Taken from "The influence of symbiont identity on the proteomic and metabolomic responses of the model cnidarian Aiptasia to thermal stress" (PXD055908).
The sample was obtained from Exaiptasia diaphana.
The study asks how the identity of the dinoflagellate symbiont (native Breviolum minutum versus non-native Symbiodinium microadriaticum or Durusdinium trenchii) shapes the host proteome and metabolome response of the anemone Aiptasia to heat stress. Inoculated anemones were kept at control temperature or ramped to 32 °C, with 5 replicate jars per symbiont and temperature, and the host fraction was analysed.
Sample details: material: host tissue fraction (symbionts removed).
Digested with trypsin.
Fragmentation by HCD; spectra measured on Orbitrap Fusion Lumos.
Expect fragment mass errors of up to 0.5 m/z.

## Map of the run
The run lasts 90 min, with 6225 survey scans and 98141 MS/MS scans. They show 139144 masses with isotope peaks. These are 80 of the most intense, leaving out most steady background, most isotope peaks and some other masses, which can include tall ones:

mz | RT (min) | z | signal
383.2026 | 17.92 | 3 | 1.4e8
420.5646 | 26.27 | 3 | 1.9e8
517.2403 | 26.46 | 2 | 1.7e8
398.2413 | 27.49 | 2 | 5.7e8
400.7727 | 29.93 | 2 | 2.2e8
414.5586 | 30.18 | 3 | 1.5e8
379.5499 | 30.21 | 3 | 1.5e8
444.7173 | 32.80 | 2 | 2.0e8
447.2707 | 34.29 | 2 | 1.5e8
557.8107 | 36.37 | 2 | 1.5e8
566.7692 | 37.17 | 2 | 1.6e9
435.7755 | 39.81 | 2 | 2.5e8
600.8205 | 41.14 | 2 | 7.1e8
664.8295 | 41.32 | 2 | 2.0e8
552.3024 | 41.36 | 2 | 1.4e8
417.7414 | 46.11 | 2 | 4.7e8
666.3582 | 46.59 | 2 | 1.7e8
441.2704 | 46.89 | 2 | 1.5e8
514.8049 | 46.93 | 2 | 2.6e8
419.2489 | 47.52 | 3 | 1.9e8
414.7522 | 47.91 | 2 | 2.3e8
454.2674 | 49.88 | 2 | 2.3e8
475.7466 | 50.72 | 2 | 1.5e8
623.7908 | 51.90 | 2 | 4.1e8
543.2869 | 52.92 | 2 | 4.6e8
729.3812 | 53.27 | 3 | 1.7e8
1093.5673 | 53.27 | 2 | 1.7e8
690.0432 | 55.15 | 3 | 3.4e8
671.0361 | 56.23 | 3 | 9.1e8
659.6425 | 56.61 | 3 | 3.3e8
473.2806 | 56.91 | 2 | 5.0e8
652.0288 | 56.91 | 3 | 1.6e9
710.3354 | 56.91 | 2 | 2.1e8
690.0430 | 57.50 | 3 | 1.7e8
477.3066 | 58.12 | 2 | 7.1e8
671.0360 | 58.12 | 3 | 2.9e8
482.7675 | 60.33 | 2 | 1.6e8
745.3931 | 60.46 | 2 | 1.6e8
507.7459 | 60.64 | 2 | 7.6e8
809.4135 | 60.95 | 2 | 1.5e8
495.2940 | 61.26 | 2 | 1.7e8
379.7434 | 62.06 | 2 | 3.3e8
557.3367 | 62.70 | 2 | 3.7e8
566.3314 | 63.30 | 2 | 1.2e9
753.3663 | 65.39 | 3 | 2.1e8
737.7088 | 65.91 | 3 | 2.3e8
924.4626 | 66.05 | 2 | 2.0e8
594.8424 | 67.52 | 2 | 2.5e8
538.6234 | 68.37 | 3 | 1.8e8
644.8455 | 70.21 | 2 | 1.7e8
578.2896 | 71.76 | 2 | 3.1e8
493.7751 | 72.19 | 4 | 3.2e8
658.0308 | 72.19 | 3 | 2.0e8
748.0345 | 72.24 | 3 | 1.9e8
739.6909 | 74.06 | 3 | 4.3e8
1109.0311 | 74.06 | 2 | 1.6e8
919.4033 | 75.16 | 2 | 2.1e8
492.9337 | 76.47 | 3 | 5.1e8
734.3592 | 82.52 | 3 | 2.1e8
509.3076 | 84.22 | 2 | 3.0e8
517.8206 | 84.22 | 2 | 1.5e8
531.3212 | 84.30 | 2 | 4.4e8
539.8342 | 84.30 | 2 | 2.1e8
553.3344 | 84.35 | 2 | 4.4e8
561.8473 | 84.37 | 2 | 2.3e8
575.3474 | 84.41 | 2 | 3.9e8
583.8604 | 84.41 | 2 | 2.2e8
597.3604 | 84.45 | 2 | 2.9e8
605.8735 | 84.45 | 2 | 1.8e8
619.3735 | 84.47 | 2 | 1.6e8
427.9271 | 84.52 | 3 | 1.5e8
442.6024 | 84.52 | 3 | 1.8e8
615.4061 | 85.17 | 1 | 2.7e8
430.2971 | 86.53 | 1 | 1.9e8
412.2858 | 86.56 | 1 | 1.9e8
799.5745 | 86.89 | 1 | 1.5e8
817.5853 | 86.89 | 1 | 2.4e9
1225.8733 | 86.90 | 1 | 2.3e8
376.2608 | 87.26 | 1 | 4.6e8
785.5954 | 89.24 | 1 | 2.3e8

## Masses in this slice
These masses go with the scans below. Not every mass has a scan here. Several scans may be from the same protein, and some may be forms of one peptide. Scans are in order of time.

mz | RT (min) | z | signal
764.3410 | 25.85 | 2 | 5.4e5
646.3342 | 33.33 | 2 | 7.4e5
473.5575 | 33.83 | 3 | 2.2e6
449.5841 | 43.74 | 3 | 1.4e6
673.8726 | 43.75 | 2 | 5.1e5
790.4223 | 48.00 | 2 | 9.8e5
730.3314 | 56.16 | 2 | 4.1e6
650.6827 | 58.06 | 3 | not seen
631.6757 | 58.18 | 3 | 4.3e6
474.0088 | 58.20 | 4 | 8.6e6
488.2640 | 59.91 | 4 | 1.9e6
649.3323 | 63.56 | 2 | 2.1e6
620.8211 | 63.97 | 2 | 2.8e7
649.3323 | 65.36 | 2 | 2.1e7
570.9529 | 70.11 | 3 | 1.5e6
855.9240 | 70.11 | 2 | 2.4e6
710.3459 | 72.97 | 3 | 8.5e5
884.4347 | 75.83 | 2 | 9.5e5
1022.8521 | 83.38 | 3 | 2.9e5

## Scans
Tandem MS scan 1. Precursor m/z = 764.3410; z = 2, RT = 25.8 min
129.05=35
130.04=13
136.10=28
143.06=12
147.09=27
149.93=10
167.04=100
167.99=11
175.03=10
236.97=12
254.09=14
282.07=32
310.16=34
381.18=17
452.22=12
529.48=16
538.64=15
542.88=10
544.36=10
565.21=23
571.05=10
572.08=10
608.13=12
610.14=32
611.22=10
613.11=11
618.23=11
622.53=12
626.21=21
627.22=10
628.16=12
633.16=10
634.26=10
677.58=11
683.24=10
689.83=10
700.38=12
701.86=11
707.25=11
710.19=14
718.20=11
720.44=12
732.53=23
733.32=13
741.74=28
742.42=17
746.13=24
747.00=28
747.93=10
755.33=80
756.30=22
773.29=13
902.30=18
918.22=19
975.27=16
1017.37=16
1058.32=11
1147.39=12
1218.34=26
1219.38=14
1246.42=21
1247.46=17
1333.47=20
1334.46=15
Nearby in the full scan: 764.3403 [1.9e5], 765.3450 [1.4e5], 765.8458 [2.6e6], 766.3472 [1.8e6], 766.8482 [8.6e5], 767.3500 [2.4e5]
Identified fragments: 147.09 (y1+ +K) | 310.16 (y2+ +Y) | 381.18 (y3+ +A) | 452.22 (y4+ +A) | 610.14 (y6+ +GT) | 773.29 (y7+ +Y) | 902.30 (y8+ +E) | 1017.37 (y9+ +D) | 1246.42 (y11+ +TQ) | 1333.47 (y12+ +S) | 282.07 (b2+ +H[Carbamidomethyl]S) | 626.21 (b5+ +TQD) | 918.22 (b7+ +EY) | 975.27 (b8+ +G) | 1147.39 (b10+ +TA) | 1218.34 (b11+ +A) | 129.05 (y1-H2O+) | 608.13 (b5-H2O+) | 1058.32 (b9-H2O+) | 167.04 (a1+) | 254.09 (a2+) | 755.33 (precursor-H2O++) | 136.10 (imm. Y) | 611.22 (y6+ isotope) | 627.22 (b5+ isotope) | 1219.38 (b11+ isotope) | 1247.46 (y11+ isotope) | 1334.46 (y12+ isotope)
Candidate sequences: {"H[Carbamidomethyl]STQDEYGTAAYK": "60%", "[Carbamidomethyl]-HSTQDEYGTAAYK": "30%"}

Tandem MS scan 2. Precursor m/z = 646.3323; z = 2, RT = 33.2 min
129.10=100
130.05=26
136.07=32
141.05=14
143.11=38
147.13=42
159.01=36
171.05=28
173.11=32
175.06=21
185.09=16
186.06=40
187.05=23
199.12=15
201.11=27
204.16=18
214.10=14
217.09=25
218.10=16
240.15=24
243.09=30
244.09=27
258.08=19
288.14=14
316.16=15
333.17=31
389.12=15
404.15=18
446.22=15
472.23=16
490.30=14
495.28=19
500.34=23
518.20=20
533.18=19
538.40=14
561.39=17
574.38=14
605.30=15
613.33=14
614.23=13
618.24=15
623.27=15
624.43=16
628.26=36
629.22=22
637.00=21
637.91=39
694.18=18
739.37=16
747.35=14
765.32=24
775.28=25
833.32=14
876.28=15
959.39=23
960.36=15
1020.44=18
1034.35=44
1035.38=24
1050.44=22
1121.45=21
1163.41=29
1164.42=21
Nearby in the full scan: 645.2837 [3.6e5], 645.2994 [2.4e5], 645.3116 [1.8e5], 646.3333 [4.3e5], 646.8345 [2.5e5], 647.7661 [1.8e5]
Identified fragments: 147.13 (y1+ +K) | 333.17 (y2+ +W) | 404.15 (y3+ +A) | 747.35 (y6+ +TEI) | 876.28 (y7+ +E) | 1034.35 (y9+ +SA) | 1163.41 (y10+ +E) | 258.08 (b2+ +KE) | 775.28 (b7+) | 959.39 (b9+ +IA) | 129.10 (y1-H2O+) | 316.16 (y2-NH3+) | 240.15 (b2-H2O+) | 628.26 (b6-H2O+) | 159.01 (imm. W) | 960.36 (b9+ isotope) | 1035.38 (y9+ isotope) | 1164.42 (y10+ isotope)
Candidate sequences: {"KESAETEIAWK": "99%"}

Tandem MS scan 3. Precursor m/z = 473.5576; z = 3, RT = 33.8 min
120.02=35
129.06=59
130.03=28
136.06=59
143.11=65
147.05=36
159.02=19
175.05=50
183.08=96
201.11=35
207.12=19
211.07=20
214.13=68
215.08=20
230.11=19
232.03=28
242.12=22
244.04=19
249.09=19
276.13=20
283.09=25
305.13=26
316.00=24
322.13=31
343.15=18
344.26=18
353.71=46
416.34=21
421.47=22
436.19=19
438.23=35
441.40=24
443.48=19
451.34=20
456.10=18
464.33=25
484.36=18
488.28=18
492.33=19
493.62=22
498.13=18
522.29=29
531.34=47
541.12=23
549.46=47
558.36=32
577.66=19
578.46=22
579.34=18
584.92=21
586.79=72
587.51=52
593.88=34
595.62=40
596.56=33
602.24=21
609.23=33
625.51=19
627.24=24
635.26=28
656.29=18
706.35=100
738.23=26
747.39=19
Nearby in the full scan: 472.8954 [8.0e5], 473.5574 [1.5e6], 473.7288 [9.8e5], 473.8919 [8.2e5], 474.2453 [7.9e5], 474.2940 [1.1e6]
Identified fragments: 175.05 (y1+ +R) | 322.13 (y2+ +F) | 522.29 (y4+ +SL) | 609.23 (y5+ +S) | 738.23 (y6+ +E) | 438.23 (y7++ +H) | 531.34 (y8++ +E[Carbamidomethyl]) | 595.62 (y9++ +E) | 549.46 (b9++) | 211.07 (b2-H2O+) | 201.11 (a2+) | 305.13 (y5++ or y2-NH3+) | 120.02 (imm. F)
Candidate sequences: {"EVEE[Carbamidomethyl]HESSLFR": "55%", "EVEEH[Carbamidomethyl]ESSLFR": "20%", "EVE[Carbamidomethyl]EHESSLFR": "10%", "another sequence or form": "15%"}

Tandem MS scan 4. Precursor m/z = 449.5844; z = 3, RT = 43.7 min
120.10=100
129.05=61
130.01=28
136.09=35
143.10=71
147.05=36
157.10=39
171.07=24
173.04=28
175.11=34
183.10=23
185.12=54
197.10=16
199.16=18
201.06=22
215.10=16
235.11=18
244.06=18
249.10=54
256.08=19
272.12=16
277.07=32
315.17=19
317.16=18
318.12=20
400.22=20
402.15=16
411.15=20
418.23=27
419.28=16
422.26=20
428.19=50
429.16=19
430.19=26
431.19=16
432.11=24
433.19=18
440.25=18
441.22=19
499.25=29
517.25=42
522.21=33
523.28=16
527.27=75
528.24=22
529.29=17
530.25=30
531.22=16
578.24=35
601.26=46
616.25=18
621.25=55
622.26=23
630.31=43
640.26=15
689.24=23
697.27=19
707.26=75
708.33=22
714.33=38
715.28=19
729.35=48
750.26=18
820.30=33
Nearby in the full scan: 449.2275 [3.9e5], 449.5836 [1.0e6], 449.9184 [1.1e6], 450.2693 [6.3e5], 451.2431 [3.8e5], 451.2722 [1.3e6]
Identified fragments: 147.05 (y1+ +K) | 317.16 (y3+ +GL) | 418.23 (y4+ +T) | 578.24 (y5+ +C[Carbamidomethyl]) | 707.26 (y6+ +E) | 820.30 (y7+ +I) | 517.25 (y9++ +LV) | 315.17 (b3+ +KAD) | 428.19 (b4+ +L) | 527.27 (b5+ +V) | 640.26 (b6+ +I) | 601.26 (b11++) | 129.05 (y1-H2O+) | 183.10 (b2-NH3+) | 499.25 (a5+) | 400.22 (y4-H2O+ or a4+) | 411.15 (b4-NH3+ or y7++) | 429.16 (b4+ isotope) | 528.24 (b5+ isotope) | 708.33 (y6+ isotope)
Candidate sequences: {"KADLVIEC[Carbamidomethyl]TGLK": "99%"}

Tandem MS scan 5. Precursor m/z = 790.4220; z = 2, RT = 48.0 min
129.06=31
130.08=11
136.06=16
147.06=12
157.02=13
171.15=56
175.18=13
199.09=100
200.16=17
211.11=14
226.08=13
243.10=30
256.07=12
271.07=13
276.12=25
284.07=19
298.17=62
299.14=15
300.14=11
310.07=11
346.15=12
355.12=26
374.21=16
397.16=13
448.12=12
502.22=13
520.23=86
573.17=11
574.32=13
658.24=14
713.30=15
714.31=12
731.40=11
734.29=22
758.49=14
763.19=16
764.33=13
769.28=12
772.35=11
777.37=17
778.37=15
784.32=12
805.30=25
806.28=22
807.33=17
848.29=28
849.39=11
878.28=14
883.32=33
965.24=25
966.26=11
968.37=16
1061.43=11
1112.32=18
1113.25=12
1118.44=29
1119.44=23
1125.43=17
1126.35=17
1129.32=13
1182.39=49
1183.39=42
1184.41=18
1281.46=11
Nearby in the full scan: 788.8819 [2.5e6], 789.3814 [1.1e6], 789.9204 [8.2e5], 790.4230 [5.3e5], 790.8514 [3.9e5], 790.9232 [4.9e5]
Identified fragments: 147.06 (y1+ +K) | 346.15 (y3+ +AQ) | 573.17 (y5+ +NL) | 777.37 (y7+ +GM[Oxidation]) | 848.29 (y8+ +A) | 1125.43 (y11+ +GGY) | 1182.39 (y12+ +G) | 1281.46 (y13+ +V) | 199.09 (b2+ +VV) | 298.17 (b3+ +V) | 397.16 (b4+ +V) | 731.40 (b8+) | 129.06 (y1-H2O+) | 713.30 (b8-H2O+) | 784.32 (b9-H2O+) | 171.15 (a2+) | 136.06 (imm. Y) | 849.39 (y8+ isotope) | 1183.39 (y12+ isotope)
Candidate sequences: {"VVVVGGGYAGM[Oxidation]NLAQK as its M+1 isotope": "99%"}

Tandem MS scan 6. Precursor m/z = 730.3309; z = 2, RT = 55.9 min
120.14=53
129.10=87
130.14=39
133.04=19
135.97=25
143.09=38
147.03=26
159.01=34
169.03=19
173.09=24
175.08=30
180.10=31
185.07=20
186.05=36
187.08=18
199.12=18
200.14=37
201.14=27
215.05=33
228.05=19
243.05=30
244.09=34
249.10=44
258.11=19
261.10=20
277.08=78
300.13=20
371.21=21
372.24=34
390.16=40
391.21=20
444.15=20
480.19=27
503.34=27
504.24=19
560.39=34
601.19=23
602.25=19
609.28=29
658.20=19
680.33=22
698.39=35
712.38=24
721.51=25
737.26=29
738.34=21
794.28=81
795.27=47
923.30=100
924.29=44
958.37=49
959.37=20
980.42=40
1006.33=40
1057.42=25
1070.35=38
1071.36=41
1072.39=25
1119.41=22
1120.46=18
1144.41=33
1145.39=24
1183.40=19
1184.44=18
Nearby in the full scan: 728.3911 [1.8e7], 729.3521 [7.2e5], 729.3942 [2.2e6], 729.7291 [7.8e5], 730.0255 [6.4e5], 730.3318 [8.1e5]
Identified fragments: 175.08 (y1+ +R) | 480.19 (y4+ +TGF) | 609.28 (y5+ +E) | 680.33 (y6+ +A) | 737.26 (y7+ +G) | 794.28 (y8+ +G) | 923.30 (y9+ +E) | 1070.35 (y10+ +M[Oxidation]) | 1183.40 (y11+ +L) | 277.08 (b2+ +FE) | 390.16 (b3+ +L) | 980.42 (b9+) | 249.10 (a2+) | 721.51 (precursor-H2O++) | 795.27 (y8+ isotope) | 924.29 (y9+ isotope) | 1184.44 (y11+ isotope)
Candidate sequences: {"FELM[Oxidation]EGGAETGFR": "99%"}

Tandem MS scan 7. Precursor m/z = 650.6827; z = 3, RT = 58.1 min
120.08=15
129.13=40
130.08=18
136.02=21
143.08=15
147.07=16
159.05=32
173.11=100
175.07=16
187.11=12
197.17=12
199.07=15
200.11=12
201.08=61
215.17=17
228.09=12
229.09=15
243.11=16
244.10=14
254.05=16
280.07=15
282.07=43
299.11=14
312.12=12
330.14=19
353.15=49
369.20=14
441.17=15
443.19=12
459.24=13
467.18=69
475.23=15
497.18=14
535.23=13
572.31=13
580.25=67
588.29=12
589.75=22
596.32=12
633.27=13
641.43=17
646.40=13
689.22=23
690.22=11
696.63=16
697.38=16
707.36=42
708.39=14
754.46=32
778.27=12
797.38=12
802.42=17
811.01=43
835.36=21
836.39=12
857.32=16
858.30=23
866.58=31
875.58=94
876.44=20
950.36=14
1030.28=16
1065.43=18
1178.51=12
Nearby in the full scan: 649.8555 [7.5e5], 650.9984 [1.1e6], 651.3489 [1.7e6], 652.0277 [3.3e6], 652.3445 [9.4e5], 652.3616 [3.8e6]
Identified fragments: 175.07 (y1+ +R) | 369.20 (y2+ +H[Carbamidomethyl]) | 497.18 (y3+ +Q) | 707.36 (y5+ +PI) | 835.36 (y6+ +K) | 950.36 (y7+ +D) | 1065.43 (y8+ +D) | 1178.51 (y9+ +L) | 589.75 (y9++) | 646.40 (y10++ +L) | 754.46 (y12++ +DT) | 811.01 (y13++ +L) | 875.58 (y14++ +E) | 201.08 (b2+ +TV) | 330.14 (b3+ +E) | 443.19 (b4+ +L) | 866.58 (y14-H2O++) | 312.12 (b3-H2O+) | 173.11 (a2+) | 708.39 (y5+ isotope) | 836.39 (y6+ isotope)
Candidate sequences: {"TVELDTLLDDKPIQH[Carbamidomethyl]R": "90%"}

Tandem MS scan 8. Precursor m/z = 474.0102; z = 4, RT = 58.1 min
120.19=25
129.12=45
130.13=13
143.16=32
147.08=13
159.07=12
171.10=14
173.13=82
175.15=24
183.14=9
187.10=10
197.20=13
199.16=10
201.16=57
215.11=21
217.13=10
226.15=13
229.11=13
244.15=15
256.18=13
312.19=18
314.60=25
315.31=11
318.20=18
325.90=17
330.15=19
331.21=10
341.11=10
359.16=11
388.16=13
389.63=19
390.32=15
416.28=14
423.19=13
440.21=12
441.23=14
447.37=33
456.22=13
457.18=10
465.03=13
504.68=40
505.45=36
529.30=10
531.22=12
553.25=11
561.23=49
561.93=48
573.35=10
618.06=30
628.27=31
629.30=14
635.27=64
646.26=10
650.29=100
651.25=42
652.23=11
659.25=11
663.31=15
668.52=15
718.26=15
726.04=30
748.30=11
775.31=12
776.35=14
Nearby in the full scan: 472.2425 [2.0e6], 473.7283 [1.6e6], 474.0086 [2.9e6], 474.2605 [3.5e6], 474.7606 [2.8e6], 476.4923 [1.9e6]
Relative to scan 7, the neutral mass is about 57.01 Da lighter. Recurring here: that scan's b2+, b3+ and y1+. Shifted by that mass, divided by the ion's charge: scan 7's y2+ to 312.19, y3+ to 440.21, y5+ to 650.29, y9++ to 561.23, y10++ to 618.06.
Identified fragments: 175.15 (y1+ +R) | 312.19 (y2+ +H) | 440.21 (y3+ +Q) | 553.25 (y4+ +I) | 650.29 (y5+ +P) | 325.90 (y5++) | 447.37 (y7++ +DK) | 504.68 (y8++ +D) | 561.23 (y9++ +L) | 618.06 (y10++ +L) | 668.52 (y11++ +T) | 726.04 (y12++ +D) | 201.16 (b2+ +TV) | 330.15 (b3+ +E) | 659.25 (b6+ +LDT) | 423.19 (y3-NH3+) | 183.14 (b2-H2O+) | 173.13 (a2+) | 651.25 (y5+ isotope)
Candidate sequences: {"TVELDTLLDDKPIQHR": "99%"}

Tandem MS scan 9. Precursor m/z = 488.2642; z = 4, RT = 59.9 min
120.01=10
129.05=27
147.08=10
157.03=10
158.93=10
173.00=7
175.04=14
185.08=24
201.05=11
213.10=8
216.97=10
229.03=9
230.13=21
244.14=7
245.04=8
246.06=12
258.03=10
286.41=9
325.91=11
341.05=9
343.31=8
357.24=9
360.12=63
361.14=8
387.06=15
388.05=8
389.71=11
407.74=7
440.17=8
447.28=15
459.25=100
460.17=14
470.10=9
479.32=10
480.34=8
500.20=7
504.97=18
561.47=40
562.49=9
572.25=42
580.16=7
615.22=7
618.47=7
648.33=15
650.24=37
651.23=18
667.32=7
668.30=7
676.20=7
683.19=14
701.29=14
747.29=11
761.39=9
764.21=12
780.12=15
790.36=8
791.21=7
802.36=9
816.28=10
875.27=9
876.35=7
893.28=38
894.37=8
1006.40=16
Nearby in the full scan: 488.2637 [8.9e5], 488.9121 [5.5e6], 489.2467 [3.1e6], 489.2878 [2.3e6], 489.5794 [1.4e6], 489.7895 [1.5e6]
Against scan 8, this peptide measures about 57.02 Da heavier. Shared peaks include scan 8's y1+, y3+, y5+, y7++, y8++ and y9++. Moved by the same mass: scan 8's b2+ to 258.03, b3+ to 387.06.
Identified fragments: 175.04 (y1+ +R) | 440.17 (y3+ +QH) | 650.24 (y5+ +PI) | 389.71 (y6++ +K) | 893.28 (y7+ +D) | 447.28 (y7++) | 504.97 (y8++ +D) | 561.47 (y9++ +L) | 158.93 (b1+ +[Carbamidomethyl]-T) | 258.03 (b2+ +V) | 387.06 (b3+ +E) | 500.20 (b4+ +L) | 615.22 (b5+ +D) | 761.39 (y6-NH3+) | 230.13 (a2+) | 157.03 (y1-H2O+ or y2++) | 651.23 (y5+ isotope) | 894.37 (y7+ isotope)
Candidate sequences: {"[Carbamidomethyl]-TVELDTLLDDKPIQHR": "65%", "TVE[Carbamidomethyl]LDTLLDDKPIQHR": "5%", "another sequence or form": "30%"}

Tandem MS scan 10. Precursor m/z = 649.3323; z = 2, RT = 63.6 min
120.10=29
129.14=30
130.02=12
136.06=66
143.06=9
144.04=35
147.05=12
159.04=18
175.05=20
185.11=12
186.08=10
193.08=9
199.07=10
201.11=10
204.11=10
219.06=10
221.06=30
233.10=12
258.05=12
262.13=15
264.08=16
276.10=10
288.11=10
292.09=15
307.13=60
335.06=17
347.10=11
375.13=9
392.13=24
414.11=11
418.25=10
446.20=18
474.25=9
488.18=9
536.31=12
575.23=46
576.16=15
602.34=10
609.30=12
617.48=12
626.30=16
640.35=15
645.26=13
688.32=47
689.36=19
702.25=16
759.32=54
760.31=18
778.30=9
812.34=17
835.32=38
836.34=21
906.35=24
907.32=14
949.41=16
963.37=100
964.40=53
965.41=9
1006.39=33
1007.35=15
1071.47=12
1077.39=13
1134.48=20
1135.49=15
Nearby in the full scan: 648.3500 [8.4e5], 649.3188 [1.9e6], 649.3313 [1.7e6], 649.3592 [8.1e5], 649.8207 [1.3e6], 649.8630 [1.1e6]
Identified fragments: 175.05 (y1+ +R) | 288.11 (y2+ +L) | 474.25 (y3+ +E[Carbamidomethyl]) | 575.23 (y4+ +T) | 688.32 (y5+ +I) | 835.32 (y6+ +F) | 418.25 (y6++) | 949.41 (y7+ +N) | 1006.39 (y8+ +G) | 1077.39 (y9+ +A) | 1134.48 (y10+ +G) | 221.06 (b2+ +YG) | 292.09 (b3+ +A) | 193.08 (a2+) | 264.08 (a3+) | 640.35 (precursor-H2O++) | 120.10 (imm. F) | 576.16 (y4+ isotope) | 689.36 (y5+ isotope) | 836.34 (y6+ isotope) | 1007.35 (y8+ isotope) | 1135.49 (y10+ isotope)
Candidate sequences: {"YGAGNFITE[Carbamidomethyl]LR": "90%"}

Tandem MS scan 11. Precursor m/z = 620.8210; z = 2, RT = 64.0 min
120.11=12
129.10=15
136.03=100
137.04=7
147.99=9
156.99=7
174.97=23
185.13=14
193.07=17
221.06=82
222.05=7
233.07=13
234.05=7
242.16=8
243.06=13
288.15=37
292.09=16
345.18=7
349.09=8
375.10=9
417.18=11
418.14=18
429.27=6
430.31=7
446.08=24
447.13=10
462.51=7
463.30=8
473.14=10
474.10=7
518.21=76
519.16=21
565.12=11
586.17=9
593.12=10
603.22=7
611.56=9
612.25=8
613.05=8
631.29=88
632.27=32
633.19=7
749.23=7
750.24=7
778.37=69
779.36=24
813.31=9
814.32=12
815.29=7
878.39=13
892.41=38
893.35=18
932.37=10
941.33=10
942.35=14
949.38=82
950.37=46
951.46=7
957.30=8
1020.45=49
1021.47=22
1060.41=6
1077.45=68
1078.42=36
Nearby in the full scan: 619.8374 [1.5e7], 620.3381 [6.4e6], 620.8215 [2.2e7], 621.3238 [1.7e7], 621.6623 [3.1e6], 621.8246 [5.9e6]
Compared with scan 10, the neutral mass is about 57.02 Da lighter. The peaks in common include that scan's b2+, b3+, y1+ and y2+. Moved by the same mass: scan 10's y3+ to 417.18, y4+ to 518.21, y5+ to 631.29, y6+ to 778.37, y7+ to 892.41.
Identified fragments: 174.97 (y1+ +R) | 288.15 (y2+ +L) | 417.18 (y3+ +E) | 518.21 (y4+ +T) | 631.29 (y5+ +I) | 778.37 (y6+ +F) | 892.41 (y7+ +N) | 949.38 (y8+ +G) | 1020.45 (y9+ +A) | 1077.45 (y10+ +G) | 221.06 (b2+ +YG) | 292.09 (b3+ +A) | 349.09 (b4+ +G) | 156.99 (y1-H2O+) | 932.37 (y8-NH3+) | 1060.41 (y10-NH3+) | 446.08 (b5-NH3+) | 593.12 (b6-NH3+) | 193.07 (a2+) | 611.56 (precursor-H2O++) | 120.11 (imm. F) | 519.16 (y4+ isotope) | 632.27 (y5+ isotope) | 779.36 (y6+ isotope) | 893.35 (y7+ isotope) | 950.37 (y8+ isotope) | 1021.47 (y9+ isotope) | 1078.42 (y10+ isotope)
Candidate sequences: {"YGAGNFITELR": "99%"}

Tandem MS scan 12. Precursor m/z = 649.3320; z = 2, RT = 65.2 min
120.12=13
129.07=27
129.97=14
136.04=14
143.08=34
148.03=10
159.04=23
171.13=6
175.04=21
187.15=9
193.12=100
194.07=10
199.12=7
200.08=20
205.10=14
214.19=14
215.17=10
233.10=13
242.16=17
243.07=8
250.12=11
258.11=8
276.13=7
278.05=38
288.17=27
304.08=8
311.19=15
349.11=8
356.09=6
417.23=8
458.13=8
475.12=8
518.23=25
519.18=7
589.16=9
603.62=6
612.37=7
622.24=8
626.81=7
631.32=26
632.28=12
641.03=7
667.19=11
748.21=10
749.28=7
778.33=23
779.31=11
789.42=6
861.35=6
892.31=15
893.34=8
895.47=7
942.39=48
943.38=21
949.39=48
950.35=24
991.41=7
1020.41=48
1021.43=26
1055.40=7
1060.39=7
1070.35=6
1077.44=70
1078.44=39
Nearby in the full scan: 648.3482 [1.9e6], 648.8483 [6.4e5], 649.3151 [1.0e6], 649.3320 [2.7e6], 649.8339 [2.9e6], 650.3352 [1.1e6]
Against scan 11, the neutral mass is about 57.02 Da heavier. Shared peaks include scan 11's y3+, y4+, y5+, y6+, y7+, y8+, y9+ and y10+. Shifted by that mass: scan 11's b2+ to 278.05, b3+ to 349.11.
Identified fragments: 175.04 (y1+ +R) | 288.17 (y2+ +L) | 417.23 (y3+ +E) | 518.23 (y4+ +T) | 631.32 (y5+ +I) | 778.33 (y6+ +F) | 892.31 (y7+ +N) | 949.39 (y8+ +G) | 475.12 (y8++) | 1020.41 (y9+ +A) | 1077.44 (y10+ +G) | 278.05 (b2+ +[Carbamidomethyl]-YG) | 349.11 (b3+ +A) | 667.19 (b6+ +GNF) | 1060.39 (y10-NH3+) | 193.12 (a1+) | 250.12 (a2+) | 120.12 (imm. F) | 136.04 (imm. Y) | 519.18 (y4+ isotope) | 632.28 (y5+ isotope) | 779.31 (y6+ isotope) | 893.34 (y7+ isotope) | 950.35 (y8+ isotope) | 1021.43 (y9+ isotope) | 1078.44 (y10+ isotope)
Candidate sequences: {"[Carbamidomethyl]-YGAGNFITELR": "80%", "another sequence or form": "20%"}

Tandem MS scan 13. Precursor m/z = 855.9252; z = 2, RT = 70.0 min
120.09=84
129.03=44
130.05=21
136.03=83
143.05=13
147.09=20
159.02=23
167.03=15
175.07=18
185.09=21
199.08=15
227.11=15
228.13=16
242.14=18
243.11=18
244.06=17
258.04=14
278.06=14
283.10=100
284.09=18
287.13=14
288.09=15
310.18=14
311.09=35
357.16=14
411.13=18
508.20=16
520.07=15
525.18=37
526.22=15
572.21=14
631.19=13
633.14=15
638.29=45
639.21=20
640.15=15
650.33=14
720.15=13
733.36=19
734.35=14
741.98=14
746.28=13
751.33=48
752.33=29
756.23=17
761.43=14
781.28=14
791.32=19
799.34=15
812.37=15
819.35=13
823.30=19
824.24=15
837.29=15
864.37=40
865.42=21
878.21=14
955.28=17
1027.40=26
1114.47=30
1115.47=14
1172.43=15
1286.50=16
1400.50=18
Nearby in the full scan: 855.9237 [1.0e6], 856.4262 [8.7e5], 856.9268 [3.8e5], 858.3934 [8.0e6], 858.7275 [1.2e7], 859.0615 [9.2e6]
Identified fragments: 147.09 (y1+ +K) | 310.18 (y2+ +Y) | 411.13 (y3+ +T) | 525.18 (y4+ +N) | 638.29 (y5+ +L) | 751.33 (y6+ +I) | 864.37 (y7+ +I) | 1027.40 (y8+ +Y) | 1114.47 (y9+ +S) | 1286.50 (y11+ +GD) | 1400.50 (y12+ +N) | 311.09 (b2+ +FY) | 129.03 (y1-H2O+) | 508.20 (y4-NH3+) | 733.36 (y6-H2O+) | 283.10 (a2+) | 136.03 (imm. Y) | 526.22 (y4+ isotope) | 639.21 (y5+ isotope) | 752.33 (y6+ isotope) | 865.42 (y7+ isotope) | 1115.47 (y9+ isotope)
Candidate sequences: {"FYNGDSYIILNTYK": "99%"}

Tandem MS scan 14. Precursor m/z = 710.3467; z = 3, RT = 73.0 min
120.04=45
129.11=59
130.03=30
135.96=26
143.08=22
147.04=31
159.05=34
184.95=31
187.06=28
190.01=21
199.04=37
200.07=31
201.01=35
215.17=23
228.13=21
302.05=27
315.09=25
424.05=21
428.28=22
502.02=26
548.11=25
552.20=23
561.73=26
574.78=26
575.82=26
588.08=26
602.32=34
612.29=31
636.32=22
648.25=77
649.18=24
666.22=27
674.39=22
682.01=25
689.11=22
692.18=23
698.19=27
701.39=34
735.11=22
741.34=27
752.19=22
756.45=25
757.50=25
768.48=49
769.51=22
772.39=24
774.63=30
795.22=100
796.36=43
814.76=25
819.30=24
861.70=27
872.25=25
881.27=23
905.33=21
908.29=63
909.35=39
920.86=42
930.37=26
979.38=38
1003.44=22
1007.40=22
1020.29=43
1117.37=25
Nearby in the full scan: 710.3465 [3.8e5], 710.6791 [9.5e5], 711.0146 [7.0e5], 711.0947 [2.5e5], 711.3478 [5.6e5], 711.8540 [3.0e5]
Identified fragments: 147.04 (y1+ +K) | 648.25 (y6+) | 795.22 (y7+ +F) | 908.29 (y8+ +L) | 979.38 (y9+ +A) | 861.70 (y15++) | 575.82 (b9++) | 741.34 (b12++ +ALF) | 819.30 (b6-NH3+) | 905.33 (b7-H2O+) | 1020.29 (b8-NH3+) | 602.32 (b10-H2O++) | 120.04 (imm. F) | 135.96 (imm. Y) | 159.05 (imm. W) | 649.18 (y6+ isotope) | 796.36 (y7+ isotope) | 909.35 (y8+ isotope)
Candidate sequences: {"QYDWKDSNLALFGTDVEK": "90%"}

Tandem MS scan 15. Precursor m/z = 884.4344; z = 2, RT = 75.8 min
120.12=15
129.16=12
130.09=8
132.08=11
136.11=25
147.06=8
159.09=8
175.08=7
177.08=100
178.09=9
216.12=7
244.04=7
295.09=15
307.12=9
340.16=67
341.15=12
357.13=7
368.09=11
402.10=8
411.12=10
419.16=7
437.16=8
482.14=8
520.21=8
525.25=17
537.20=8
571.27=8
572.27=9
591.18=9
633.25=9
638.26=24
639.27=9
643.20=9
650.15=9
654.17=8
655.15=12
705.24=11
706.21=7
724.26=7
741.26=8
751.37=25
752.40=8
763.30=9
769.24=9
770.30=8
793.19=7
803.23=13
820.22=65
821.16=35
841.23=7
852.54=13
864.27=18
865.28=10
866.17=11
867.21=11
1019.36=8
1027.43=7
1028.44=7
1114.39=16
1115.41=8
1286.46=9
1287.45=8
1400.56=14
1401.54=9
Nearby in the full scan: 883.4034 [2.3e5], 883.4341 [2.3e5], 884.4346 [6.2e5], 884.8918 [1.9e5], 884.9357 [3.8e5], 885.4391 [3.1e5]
Relative to scan 13, the neutral mass is about 57.02 Da heavier. Shared peaks include that scan's y3+, y4+, y5+, y6+, y8+, y9+, y11+ and y12+. Moved by the same mass: that scan's b2+ to 368.09.
Identified fragments: 147.06 (y1+ +K) | 411.12 (y3+ +TY) | 525.25 (y4+ +N) | 638.26 (y5+ +L) | 751.37 (y6+ +I) | 1027.43 (y8+ +YI) | 1114.39 (y9+ +S) | 1286.46 (y11+ +GD) | 1400.56 (y12+ +N) | 368.09 (b2+ +[Carbamidomethyl]-FY) | 482.14 (b3+ +N) | 654.17 (b5+ +GD) | 741.26 (b6+ +S) | 724.26 (b6-NH3+) | 177.08 (a1+) | 340.16 (a2+) | 120.12 (imm. F) | 136.11 (imm. Y) | 639.27 (y5+ isotope) | 752.40 (y6+ isotope) | 1115.41 (y9+ isotope) | 1287.45 (y11+ isotope) | 1401.54 (y12+ isotope)
Candidate sequences: {"[Carbamidomethyl]-FYNGDSYIILNTYK": "70%", "another sequence or form": "30%"}

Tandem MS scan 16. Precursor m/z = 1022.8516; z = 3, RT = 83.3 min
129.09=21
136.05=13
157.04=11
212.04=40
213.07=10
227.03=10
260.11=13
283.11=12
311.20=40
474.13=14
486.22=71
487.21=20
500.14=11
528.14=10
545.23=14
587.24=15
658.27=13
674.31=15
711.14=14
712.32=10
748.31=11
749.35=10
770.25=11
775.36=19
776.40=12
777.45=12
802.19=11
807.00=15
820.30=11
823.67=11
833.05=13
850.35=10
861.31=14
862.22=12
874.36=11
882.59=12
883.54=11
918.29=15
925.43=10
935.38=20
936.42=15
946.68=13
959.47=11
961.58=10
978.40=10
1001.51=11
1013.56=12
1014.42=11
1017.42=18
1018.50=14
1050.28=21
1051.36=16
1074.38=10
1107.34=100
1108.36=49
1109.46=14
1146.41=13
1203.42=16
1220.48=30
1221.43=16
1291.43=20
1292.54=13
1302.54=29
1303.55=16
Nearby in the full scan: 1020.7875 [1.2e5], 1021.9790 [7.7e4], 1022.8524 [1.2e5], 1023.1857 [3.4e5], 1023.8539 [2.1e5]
Identified fragments: 260.11 (y2+ +IK) | 486.22 (y4+ +PE) | 587.24 (y5+ +T) | 674.31 (y6+ +S) | 775.36 (y7+ +T) | 935.38 (y8+ +C[Carbamidomethyl]) | 1050.28 (y9+ +D) | 1107.34 (y10+ +G) | 1220.48 (y11+ +I) | 1291.43 (y12+ +A) | 777.45 (y14++ +VY) | 748.31 (b6+) | 861.31 (b7+ +L) | 1017.42 (b9+ +GV) | 1302.54 (b12+ +EGV) | 807.00 (b15++ +PNV) | 918.29 (b8+ or y8-NH3+) | 1146.41 (b10+ or b21++) | 1203.42 (b11+ or y11-NH3+) | 136.05 (imm. Y) | 487.21 (y4+ isotope) | 776.40 (y7+ isotope) | 936.42 (y8+ isotope) | 1018.50 (b9+ isotope) | 1051.36 (y9+ isotope) | 1108.36 (y10+ isotope) | 1221.43 (y11+ isotope) | 1292.54 (y12+ isotope) | 1303.55 (b12+ isotope)
Candidate sequences: {"LKVDEYLGVEGVPNVYAIGDC[Carbamidomethyl]TSTPEIK": "99%"}

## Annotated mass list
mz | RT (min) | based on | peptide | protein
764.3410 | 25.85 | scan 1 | H[Carbamidomethyl]STQDEYGTAAYK (site uncertain) | Gelsolin-like domain-containing protein (A0A913XRI9)
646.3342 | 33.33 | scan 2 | KESAETEIAWK | Gelsolin-like domain-containing protein (A0A913XRI9)
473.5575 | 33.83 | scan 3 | EVEE[Carbamidomethyl]HESSLFR (site uncertain) | Gelsolin-like domain-containing protein (A0A913XRI9)
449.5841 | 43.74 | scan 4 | KADLVIEC[Carbamidomethyl]TGLK | Ferroptosis suppressor protein 1 (A0A913X675)
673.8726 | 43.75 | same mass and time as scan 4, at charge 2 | KADLVIEC[Carbamidomethyl]TGLK | Ferroptosis suppressor protein 1 (A0A913X675)
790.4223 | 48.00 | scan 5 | VVVVGGGYAGM[Oxidation]NLAQK as its M+1 isotope | Ferroptosis suppressor protein 1 (A0A913X675)
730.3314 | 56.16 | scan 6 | FELM[Oxidation]EGGAETGFR | Gelsolin-like domain-containing protein (A0A913XRI9)
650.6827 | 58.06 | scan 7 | TVELDTLLDDKPIQH[Carbamidomethyl]R | Gelsolin-like domain-containing protein (A0A913XRI9)
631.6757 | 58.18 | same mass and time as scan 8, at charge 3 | TVELDTLLDDKPIQHR | Gelsolin-like domain-containing protein (A0A913XRI9)
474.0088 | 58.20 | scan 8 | TVELDTLLDDKPIQHR | Gelsolin-like domain-containing protein (A0A913XRI9)
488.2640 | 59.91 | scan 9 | [Carbamidomethyl]-TVELDTLLDDKPIQHR (uncertain) | Gelsolin-like domain-containing protein (A0A913XRI9), if the peptide is right
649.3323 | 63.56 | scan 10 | YGAGNFITE[Carbamidomethyl]LR | Gelsolin-like domain-containing protein (A0A913XRI9)
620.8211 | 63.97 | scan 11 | YGAGNFITELR | Gelsolin-like domain-containing protein (A0A913XRI9)
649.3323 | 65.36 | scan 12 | [Carbamidomethyl]-YGAGNFITELR (uncertain) | Gelsolin-like domain-containing protein (A0A913XRI9), if the peptide is right
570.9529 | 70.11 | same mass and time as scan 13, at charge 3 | FYNGDSYIILNTYK | Gelsolin-like domain-containing protein (A0A913XRI9)
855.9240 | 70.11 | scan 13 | FYNGDSYIILNTYK | Gelsolin-like domain-containing protein (A0A913XRI9)
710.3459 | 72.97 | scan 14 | QYDWKDSNLALFGTDVEK | Gelsolin-like domain-containing protein (A0A913XRI9)
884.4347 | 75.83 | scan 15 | [Carbamidomethyl]-FYNGDSYIILNTYK (uncertain) | Gelsolin-like domain-containing protein (A0A913XRI9), if the peptide is right
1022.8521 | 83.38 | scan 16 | LKVDEYLGVEGVPNVYAIGDC[Carbamidomethyl]TSTPEIK | Ferroptosis suppressor protein 1 (A0A913X675)

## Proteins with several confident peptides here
- Scans 1, 2, 3, 6, 7, 8, 10, 11, 13 and 14: 8 peptides of Gelsolin-like domain-containing protein (A0A913XRI9). These scans cover residues 9-26, 30-40, 69-82, 100-139, 145-157 and 218-228 of its 271 residues. Scans 9, 12 and 15 may belong here too.
- Scans 4, 5 and 16: 3 peptides of Ferroptosis suppressor protein 1 (A0A913X675). These scans cover residues 53-68, 272-283 and 303-330 of its 412 residues.